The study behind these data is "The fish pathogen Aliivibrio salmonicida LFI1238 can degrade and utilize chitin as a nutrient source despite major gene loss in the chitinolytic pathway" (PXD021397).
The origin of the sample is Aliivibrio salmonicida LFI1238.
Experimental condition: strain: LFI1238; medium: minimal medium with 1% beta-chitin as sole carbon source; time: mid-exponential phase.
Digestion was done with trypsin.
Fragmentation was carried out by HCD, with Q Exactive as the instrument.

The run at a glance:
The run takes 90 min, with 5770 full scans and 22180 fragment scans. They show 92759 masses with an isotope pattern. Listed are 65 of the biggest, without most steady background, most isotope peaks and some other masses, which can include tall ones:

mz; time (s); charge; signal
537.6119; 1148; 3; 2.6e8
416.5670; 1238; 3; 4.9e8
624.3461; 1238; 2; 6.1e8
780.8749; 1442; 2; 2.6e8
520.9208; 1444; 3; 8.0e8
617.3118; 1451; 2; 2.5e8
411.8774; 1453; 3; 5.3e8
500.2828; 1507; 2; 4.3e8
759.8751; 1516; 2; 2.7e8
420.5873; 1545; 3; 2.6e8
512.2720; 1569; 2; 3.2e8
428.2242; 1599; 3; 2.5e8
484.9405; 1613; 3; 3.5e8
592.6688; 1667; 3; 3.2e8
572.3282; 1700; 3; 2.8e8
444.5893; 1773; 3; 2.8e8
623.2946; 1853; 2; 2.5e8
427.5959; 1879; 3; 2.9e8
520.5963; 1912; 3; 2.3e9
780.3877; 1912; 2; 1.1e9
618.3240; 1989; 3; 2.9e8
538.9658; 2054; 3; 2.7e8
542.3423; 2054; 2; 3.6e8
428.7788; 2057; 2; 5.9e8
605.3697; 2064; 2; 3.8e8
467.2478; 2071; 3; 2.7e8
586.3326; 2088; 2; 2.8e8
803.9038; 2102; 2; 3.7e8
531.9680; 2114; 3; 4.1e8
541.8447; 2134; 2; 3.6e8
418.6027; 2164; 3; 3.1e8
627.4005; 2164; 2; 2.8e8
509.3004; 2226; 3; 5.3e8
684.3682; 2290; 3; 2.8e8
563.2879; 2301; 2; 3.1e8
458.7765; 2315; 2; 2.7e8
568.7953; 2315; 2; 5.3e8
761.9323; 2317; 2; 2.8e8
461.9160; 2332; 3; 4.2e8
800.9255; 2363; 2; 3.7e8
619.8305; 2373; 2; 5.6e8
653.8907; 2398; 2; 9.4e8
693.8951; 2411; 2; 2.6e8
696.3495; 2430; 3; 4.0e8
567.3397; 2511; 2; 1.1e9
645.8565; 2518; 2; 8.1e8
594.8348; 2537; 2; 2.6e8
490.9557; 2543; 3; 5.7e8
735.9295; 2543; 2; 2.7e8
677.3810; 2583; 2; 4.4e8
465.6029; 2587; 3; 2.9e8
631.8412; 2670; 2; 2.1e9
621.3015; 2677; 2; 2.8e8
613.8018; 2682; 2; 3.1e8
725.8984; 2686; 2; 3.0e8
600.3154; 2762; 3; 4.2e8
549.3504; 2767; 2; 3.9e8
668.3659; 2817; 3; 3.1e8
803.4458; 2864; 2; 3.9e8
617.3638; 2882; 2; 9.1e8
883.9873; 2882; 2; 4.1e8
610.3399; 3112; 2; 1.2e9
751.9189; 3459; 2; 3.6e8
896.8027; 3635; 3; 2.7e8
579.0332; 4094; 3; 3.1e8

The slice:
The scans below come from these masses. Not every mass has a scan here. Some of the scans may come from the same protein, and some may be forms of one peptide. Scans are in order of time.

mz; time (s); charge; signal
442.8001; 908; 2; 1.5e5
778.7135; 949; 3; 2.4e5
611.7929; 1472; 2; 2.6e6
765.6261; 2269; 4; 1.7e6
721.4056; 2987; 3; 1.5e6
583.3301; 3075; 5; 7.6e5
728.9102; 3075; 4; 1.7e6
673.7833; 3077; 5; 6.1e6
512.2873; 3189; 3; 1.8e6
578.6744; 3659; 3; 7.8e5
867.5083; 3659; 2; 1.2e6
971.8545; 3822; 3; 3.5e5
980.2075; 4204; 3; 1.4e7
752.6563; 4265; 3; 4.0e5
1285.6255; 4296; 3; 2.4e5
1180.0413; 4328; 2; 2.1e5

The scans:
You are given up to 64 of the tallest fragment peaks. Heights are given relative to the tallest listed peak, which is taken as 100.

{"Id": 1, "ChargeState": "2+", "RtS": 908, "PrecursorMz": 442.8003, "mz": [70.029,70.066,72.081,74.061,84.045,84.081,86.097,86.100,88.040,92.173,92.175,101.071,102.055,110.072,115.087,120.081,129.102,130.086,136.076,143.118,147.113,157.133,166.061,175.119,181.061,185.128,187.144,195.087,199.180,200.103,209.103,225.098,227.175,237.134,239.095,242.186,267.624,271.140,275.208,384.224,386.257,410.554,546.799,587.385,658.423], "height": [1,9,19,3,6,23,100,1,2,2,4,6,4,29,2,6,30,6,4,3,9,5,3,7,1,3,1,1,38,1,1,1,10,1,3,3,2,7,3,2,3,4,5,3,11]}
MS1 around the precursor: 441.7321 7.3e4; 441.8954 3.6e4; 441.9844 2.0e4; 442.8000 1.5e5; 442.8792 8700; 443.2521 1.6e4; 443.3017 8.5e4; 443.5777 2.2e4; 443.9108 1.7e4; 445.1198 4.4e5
Candidates, best first:
* LLAAQLKK: 0.98
Fragment assignments: 84.045 imm Q-NH3; 84.081 imm K-NH3; 86.097 imm L/I; 101.071 imm Q; 129.102 y_1-H2O; 130.086 y_1-NH3; 147.113 y_1; 157.133 int LA-CO; 185.128 int LA; 199.180 a_2; 200.103 int AQ; 227.175 b_2; 242.186 int LK; 271.140 int AAQ; 275.208 y_2; 384.224 int LAAQ; 386.257 y_7++; 587.385 y_5; 658.423 y_6

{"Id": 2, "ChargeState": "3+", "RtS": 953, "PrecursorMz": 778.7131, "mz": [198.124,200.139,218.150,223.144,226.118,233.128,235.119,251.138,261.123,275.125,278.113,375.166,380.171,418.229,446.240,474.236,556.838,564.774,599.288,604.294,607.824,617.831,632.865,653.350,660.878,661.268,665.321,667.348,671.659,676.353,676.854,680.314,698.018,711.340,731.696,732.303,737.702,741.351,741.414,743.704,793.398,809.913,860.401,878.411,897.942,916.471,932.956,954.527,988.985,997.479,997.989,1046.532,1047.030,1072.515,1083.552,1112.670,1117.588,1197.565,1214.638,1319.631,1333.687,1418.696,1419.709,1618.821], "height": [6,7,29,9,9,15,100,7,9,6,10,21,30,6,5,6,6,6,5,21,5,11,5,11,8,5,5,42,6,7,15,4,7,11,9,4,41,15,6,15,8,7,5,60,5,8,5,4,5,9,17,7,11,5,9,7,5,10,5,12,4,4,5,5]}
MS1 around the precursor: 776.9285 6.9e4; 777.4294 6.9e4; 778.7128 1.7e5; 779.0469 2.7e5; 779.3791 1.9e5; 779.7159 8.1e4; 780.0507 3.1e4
Candidates, best first: none found

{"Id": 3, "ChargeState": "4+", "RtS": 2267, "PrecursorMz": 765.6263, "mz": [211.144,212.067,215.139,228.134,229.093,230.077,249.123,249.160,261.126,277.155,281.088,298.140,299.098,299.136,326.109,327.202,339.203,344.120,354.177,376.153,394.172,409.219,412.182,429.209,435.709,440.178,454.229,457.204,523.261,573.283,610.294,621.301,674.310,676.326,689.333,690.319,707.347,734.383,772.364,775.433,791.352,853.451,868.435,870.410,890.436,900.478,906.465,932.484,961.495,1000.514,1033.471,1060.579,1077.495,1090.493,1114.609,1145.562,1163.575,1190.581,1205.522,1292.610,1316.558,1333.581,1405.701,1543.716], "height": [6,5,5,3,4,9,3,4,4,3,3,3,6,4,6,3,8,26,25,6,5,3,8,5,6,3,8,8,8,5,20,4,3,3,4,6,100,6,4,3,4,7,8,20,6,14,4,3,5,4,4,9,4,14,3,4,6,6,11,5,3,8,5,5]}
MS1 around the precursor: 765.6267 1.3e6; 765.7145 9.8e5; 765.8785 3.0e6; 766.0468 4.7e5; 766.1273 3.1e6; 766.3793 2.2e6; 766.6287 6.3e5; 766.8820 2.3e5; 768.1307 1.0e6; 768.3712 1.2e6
Candidates, best first:
* DGGNITTFDRLPTKPIQDGYYPSNSFR: 0.99
Fragment assignments: 211.144 int LP; 212.067 b_3-H2O; 215.139 int IT; 228.134 int NI; 229.093 int GGN; 230.077 b_3; 249.123 int TF; 261.126 int YP; 299.136 int PSN; 326.109 b_4-H2O; 327.202 int PTK; 339.203 int PIQ; 344.120 b_4; 354.177 y_6++; 409.219 y_3; 429.209 a_5; 435.709 y_7++; 440.178 b_5-NH3; 454.229 int PIQD; 457.204 b_5; 523.261 y_4; 610.294 y_5; 674.310 int PIQDGY; 689.333 y_6-H2O; 690.319 y_6-NH3; 707.347 y_6; 772.364 y_13++; 868.435 y_22+++; 870.410 y_7; 1033.471 y_8; 1077.495 b_10; 1090.493 y_9; 1190.581 b_11; 1205.522 y_10; 1316.558 y_11-NH3; 1333.581 y_11; 1543.716 y_13

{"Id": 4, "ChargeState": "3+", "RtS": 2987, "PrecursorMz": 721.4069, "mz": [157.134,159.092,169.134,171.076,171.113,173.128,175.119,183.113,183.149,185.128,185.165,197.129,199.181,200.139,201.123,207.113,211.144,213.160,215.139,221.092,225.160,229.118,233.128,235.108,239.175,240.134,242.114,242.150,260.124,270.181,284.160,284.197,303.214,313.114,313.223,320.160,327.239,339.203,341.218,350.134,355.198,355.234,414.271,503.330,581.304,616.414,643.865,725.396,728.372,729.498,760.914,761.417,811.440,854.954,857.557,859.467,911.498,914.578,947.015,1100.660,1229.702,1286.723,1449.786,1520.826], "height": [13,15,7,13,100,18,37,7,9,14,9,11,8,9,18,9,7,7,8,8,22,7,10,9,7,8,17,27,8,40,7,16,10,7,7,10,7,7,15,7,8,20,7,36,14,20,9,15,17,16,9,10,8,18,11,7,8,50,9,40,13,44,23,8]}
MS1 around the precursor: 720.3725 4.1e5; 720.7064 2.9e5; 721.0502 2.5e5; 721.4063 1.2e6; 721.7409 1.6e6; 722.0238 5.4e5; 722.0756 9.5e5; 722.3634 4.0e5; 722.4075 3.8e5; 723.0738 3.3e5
Candidates, best first:
* VAVALSTAYGEWGQLISLKR: 0.99
Fragment assignments: 157.134 int AL-CO; 159.092 imm W; 171.113 b_2; 173.128 int LS-CO; 175.119 y_1; 183.113 int LS-H2O; 185.128 int AL; 200.139 y_3-NH3++; 201.123 int LS; 207.113 int AY-CO; 221.092 int YG; 235.108 int AY; 242.114 int STA-H2O; 242.150 int QL; 260.124 int STA; 270.181 b_3; 284.197 int VAL; 303.214 y_2; 313.223 a_4; 341.218 b_4; 350.134 int YGE; 355.234 int QLI; 503.330 y_4; 616.414 y_5; 643.865 y_11++; 725.396 y_12++; 729.498 y_6; 760.914 y_13++; 761.417 y_13++ M+1; 811.440 y_14++; 854.954 y_15++; 857.557 y_7; 911.498 y_16++; 914.578 y_8; 947.015 y_17++; 1100.660 y_9; 1229.702 y_10; 1286.723 y_11; 1449.786 y_12; 1520.826 y_13

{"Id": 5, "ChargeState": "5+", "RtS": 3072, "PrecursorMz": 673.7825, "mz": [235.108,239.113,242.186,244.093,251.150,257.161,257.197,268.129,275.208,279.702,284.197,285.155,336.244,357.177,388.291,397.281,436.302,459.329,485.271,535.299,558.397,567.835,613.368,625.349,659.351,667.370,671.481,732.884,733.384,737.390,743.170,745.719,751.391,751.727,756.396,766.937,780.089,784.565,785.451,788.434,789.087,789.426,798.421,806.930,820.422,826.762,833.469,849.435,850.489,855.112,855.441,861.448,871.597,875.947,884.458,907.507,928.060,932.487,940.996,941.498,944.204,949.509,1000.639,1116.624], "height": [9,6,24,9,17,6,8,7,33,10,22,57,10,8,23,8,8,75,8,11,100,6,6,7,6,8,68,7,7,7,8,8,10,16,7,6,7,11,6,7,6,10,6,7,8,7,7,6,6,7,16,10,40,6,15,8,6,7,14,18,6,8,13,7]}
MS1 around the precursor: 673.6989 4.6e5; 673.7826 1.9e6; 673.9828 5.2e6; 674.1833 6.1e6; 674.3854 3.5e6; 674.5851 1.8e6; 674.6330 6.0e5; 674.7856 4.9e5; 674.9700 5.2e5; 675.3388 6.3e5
Candidates, best first: unknown

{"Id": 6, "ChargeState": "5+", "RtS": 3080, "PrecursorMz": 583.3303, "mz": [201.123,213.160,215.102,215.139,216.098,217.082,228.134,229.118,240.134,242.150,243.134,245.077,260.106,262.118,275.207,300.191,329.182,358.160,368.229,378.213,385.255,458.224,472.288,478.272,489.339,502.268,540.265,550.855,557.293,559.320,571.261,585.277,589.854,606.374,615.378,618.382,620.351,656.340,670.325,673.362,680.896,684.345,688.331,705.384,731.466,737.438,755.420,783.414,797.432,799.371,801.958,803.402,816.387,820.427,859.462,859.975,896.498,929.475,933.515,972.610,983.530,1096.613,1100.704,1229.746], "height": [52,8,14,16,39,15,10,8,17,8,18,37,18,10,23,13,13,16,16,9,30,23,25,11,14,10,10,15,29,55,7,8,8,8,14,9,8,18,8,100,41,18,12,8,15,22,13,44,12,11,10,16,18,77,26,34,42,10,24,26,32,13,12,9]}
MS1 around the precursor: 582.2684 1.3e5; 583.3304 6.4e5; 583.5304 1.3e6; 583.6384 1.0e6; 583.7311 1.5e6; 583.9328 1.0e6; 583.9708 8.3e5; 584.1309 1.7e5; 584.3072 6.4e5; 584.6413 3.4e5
Candidates, best first:
* SLVIVHGGGYLVDELMEKLQLETIKK: 0.99
Fragment assignments: 201.123 b_2; 275.207 y_2; 300.191 b_3; 358.160 int DEL; 489.339 y_4; 502.268 int LMEK; 550.855 y_9++; 606.374 y_10-H2O++; 615.378 y_10++; 618.382 y_5; 680.896 y_11++; 731.466 y_6; 737.438 y_12++; 801.958 y_13++; 972.610 y_8; 983.530 b_10; 1096.613 b_11; 1100.704 y_9; 1229.746 y_10
Likely co-fragmented peptide: TNLEVMQIFNSSPIR [z=3] - 216.098 b_2; 329.182 b_3; 385.255 y_3; 458.224 b_4; 472.288 y_4; 557.293 b_5; 559.320 y_5; 673.362 y_6; 688.331 b_6; 816.387 b_7; 820.427 y_7; 929.475 b_8; 933.515 y_8

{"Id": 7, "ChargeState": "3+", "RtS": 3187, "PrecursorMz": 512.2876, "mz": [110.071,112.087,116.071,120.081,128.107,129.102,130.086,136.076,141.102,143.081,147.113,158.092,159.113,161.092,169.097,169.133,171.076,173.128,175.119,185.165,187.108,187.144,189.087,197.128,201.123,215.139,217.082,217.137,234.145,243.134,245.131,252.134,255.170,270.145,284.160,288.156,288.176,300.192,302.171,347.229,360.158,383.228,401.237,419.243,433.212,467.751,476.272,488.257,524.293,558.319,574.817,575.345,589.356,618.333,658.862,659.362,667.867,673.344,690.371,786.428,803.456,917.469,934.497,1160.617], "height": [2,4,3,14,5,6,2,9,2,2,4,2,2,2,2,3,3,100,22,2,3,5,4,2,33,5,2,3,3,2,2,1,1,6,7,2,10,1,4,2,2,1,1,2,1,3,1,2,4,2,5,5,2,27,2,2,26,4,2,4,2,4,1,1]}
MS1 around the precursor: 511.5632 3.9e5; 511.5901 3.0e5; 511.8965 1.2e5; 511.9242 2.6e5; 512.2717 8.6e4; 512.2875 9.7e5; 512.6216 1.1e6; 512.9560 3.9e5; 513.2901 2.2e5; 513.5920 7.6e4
Candidates, best first:
* SLVSTLMLDMLRR: 0.99
Fragment assignments: 112.087 imm R-NH3; 158.092 y_1-NH3; 159.113 int VS-CO; 161.092 int ST-CO; 169.097 int VS-H2O; 171.076 int ST-H2O; 173.128 a_2; 175.119 y_1; 187.108 int VS; 187.144 int TL-CO; 189.087 int ST; 197.128 int TL-H2O; 201.123 b_2; 215.139 int TL; 217.137 int LM-CO; 245.131 int LM; 270.145 int VST-H2O; 284.160 int STL-H2O; 288.156 int VST; 288.176 y_4++; 300.192 b_3; 302.171 int STL; 360.158 int MLD; 401.237 int LVST; 433.212 int STLM; 467.751 y_7++; 524.293 y_8++; 558.319 y_4-NH3; 574.817 y_9++; 575.345 y_4; 618.333 y_10++; 658.862 y_11-H2O++; 659.362 y_11-H2O++ M+1; 667.867 y_11++; 673.344 y_5-NH3; 690.371 y_5; 786.428 y_6-NH3; 803.456 y_6; 917.469 y_7-NH3; 934.497 y_7

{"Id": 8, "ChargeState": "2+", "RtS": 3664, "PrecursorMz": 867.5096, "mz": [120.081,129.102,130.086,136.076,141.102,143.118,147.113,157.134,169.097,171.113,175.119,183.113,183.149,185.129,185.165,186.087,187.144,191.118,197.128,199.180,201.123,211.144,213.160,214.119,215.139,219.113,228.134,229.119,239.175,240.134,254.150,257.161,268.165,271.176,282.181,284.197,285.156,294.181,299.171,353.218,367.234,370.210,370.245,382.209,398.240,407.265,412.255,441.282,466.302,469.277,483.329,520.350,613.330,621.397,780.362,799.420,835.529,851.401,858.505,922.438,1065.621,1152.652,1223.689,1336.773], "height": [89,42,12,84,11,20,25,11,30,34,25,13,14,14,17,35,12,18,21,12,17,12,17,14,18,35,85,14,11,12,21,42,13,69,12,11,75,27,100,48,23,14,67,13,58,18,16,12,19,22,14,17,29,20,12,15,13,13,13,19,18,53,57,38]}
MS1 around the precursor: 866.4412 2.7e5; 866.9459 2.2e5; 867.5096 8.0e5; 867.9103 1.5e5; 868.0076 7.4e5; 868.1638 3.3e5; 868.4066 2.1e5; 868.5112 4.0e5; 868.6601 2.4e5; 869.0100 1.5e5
Candidates, best first:
* LGGAVLASTETLTLLFK: 0.99
Fragment assignments: 120.081 imm F; 129.102 y_1-H2O; 130.086 y_1-NH3; 143.118 a_2; 147.113 y_1; 171.113 b_2; 186.087 int GGA; 228.134 b_3; 271.176 a_4; 284.197 int AVL; 285.156 int GGAV; 294.181 y_2; 299.171 b_4; 370.245 a_5; 398.240 b_5; 407.265 y_3; 520.350 y_4; 621.397 y_5; 835.529 y_7; 858.505 precursor-H2O++; 1065.621 y_9; 1152.652 y_10; 1223.689 y_11; 1336.773 y_12

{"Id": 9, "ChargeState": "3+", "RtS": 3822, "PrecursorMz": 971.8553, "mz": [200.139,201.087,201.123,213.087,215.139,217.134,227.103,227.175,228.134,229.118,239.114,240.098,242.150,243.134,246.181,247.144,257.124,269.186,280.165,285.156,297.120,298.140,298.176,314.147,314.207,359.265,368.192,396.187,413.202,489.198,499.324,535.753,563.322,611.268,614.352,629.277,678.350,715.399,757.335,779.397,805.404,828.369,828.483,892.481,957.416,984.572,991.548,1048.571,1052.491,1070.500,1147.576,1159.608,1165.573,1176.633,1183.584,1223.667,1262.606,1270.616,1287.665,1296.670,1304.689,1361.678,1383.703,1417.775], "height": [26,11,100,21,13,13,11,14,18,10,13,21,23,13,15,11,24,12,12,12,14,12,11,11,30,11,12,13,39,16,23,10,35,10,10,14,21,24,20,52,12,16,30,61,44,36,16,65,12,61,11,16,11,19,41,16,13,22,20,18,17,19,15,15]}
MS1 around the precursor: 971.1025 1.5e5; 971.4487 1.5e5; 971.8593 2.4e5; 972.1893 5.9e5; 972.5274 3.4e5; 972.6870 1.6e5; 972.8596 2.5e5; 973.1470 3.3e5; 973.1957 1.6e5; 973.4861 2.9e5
Candidates, best first:
* SLIPSLDSEQAELLIQQGVITDGM[Oxidation]IVK: 0.99
Fragment assignments: 201.123 b_2; 246.181 y_2; 280.165 int IPS-H2O; 285.156 int QGV; 298.176 int IPS; 314.147 int QQG; 314.207 b_3; 359.265 y_3; 413.202 int PSLD; 499.324 y_5-CH4SO; 563.322 y_5; 614.352 y_6-CH4SO; 629.277 int PSLDSE; 678.350 y_6; 715.399 y_7-CH4SO; 779.397 y_7; 828.483 y_8-CH4SO; 892.481 y_8; 984.572 y_10-CH4SO; 991.548 y_9; 1048.571 y_10; 1159.608 y_11-NH3; 1176.633 y_11; 1270.616 b_12; 1287.665 y_12-NH3; 1304.689 y_12; 1383.703 b_13; 1417.775 y_13

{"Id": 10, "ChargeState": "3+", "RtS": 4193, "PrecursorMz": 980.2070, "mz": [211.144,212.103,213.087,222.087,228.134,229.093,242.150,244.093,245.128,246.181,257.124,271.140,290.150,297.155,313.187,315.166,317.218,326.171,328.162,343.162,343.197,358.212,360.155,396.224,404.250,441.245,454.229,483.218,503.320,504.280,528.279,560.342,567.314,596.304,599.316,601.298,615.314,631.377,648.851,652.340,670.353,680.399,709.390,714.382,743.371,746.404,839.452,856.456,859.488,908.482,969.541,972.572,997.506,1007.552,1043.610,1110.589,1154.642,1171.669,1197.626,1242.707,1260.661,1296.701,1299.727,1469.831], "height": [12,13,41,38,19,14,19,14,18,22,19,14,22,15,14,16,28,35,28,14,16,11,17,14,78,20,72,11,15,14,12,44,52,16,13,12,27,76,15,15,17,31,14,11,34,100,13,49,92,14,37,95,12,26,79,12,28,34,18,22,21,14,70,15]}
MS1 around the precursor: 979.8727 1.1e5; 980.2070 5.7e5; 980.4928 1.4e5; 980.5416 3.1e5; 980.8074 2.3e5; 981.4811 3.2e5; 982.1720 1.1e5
Candidates, best first: unidentified
Some peaks fit a peptide that may have been co-isolated: AAFPDLQIIGGNVATGLGAQALIDAGVSAVK [z=3] - 246.181 y_2; 290.150 b_3; 317.218 y_3; 404.250 y_4; 503.320 y_5; 560.342 y_6; 615.314 b_6; 631.377 y_7; 743.371 b_7; 746.404 y_8; 856.456 b_8; 859.488 y_9; 969.541 b_9; 972.572 y_10; 1043.610 y_11; 1171.669 y_12; 1197.626 b_12; 1242.707 y_13; 1296.701 b_13; 1299.727 y_14; 1469.831 y_16

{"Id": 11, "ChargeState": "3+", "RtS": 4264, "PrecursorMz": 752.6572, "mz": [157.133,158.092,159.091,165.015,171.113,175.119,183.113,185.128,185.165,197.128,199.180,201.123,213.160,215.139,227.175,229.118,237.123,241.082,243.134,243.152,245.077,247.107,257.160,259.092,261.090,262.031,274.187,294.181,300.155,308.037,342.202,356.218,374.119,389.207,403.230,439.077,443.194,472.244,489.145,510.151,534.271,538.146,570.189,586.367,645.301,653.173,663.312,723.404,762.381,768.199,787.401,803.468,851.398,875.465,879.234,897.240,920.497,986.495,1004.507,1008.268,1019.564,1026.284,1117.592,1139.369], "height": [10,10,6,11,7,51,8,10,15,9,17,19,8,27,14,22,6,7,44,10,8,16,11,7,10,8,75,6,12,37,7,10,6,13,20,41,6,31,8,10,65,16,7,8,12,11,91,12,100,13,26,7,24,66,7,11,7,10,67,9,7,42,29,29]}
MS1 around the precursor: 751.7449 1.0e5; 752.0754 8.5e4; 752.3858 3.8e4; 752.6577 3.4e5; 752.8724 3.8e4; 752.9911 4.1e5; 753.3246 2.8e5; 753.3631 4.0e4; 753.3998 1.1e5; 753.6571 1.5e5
Candidates, best first: no confident match

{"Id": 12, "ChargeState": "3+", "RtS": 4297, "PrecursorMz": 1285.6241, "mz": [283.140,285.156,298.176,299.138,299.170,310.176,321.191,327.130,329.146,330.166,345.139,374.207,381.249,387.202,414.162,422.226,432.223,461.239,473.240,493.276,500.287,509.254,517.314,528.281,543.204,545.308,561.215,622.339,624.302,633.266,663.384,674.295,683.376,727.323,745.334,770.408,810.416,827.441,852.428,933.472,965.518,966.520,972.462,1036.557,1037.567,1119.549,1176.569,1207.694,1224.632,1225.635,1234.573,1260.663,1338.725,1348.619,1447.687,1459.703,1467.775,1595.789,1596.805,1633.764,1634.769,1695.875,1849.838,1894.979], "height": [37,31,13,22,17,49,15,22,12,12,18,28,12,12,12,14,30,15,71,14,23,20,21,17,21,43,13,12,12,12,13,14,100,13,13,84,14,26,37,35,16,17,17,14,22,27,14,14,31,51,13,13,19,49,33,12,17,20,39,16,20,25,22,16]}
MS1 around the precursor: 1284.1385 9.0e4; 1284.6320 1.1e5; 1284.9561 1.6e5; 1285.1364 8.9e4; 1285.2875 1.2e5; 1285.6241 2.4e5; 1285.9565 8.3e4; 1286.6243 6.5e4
Candidates, best first:
* FVGQLPANPLGIYGM[Oxidation]SNNISEWVNDWYSPIYYK as its M+3 isotope: 0.95
Fragment assignments: 283.140 int PAN; 285.156 int VGQ; 298.176 int SPI; 299.170 int GQL; 310.176 y_2; 329.146 int VND; 330.166 int ISE; 374.207 int PIY; 381.249 int PLGI; 432.223 b_4; 461.239 int YSPI; 473.240 y_3; 493.276 int PANPL; 517.314 a_5; 528.281 b_5-NH3; 545.308 b_5; 683.376 y_5; 770.408 y_6; 810.416 b_8-NH3; 827.441 b_8; 933.472 y_7; 1037.567 b_10; 1119.549 y_8; 1234.573 y_9; 1348.619 y_10; 1447.687 y_11; 1633.764 y_12; 1634.769 y_12 M+1; 1849.838 y_14

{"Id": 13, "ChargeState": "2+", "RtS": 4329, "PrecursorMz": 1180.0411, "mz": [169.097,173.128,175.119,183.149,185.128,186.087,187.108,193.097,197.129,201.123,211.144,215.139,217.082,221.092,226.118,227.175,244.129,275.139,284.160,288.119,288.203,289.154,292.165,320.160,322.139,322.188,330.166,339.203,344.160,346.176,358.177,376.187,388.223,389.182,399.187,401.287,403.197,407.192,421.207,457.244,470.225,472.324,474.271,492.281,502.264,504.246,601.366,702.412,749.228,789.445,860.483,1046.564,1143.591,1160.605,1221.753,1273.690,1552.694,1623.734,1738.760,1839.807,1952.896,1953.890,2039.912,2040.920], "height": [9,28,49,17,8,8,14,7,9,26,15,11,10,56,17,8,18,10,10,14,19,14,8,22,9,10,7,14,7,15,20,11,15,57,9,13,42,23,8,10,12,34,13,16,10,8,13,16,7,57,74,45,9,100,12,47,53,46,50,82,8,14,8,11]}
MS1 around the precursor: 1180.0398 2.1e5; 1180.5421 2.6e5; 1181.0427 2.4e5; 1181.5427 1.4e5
Candidates, best first: none found

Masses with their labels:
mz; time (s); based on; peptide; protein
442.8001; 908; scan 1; LLAAQLKK; Translation initiation factor SUI1 (B6ERQ6)
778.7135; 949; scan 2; not assigned; -
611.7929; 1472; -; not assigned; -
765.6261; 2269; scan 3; DGGNITTFDRLPTKPIQDGYYPSNSFR; Exported protein (B6ENI8)
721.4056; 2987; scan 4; VAVALSTAYGEWGQLISLKR; CinA-like protein (B6EN47)
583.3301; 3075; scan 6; SLVIVHGGGYLVDELMEKLQLETIKK; argB
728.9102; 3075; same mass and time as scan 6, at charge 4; SLVIVHGGGYLVDELMEKLQLETIKK; argB
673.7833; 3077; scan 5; not assigned; -
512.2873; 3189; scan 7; SLVSTLMLDMLRR; CinA-like protein (B6EN47)
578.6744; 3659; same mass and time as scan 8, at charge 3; LGGAVLASTETLTLLFK; argB
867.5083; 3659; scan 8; LGGAVLASTETLTLLFK; argB
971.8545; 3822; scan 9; SLIPSLDSEQAELLIQQGVITDGM[Oxidation]IVK; argB
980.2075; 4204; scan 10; not assigned; -
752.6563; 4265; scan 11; not assigned; -
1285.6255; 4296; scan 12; FVGQLPANPLGIYGM[Oxidation]SNNISEWVNDWYSPIYYK as its M+3 isotope; Exported protein (B6ENI8)
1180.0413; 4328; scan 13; not assigned; -

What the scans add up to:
- Scans 3 and 12: 2 peptides of Exported protein (VSAL_I1793, B6ENI8). These scans cover residues 264-296 and 316-342 of its 354 residues.
- Scans 4 and 7: 2 peptides of CinA-like protein (VSAL_I1773, B6EN47). These scans cover residues 343-362 and 371-383 of its 410 residues.
- Scans 6, 8 and 9: 3 peptides of Acetylglutamate kinase (argB, B6EMN7). These scans cover residues 14-30, 42-67 and 196-222 of its 263 residues.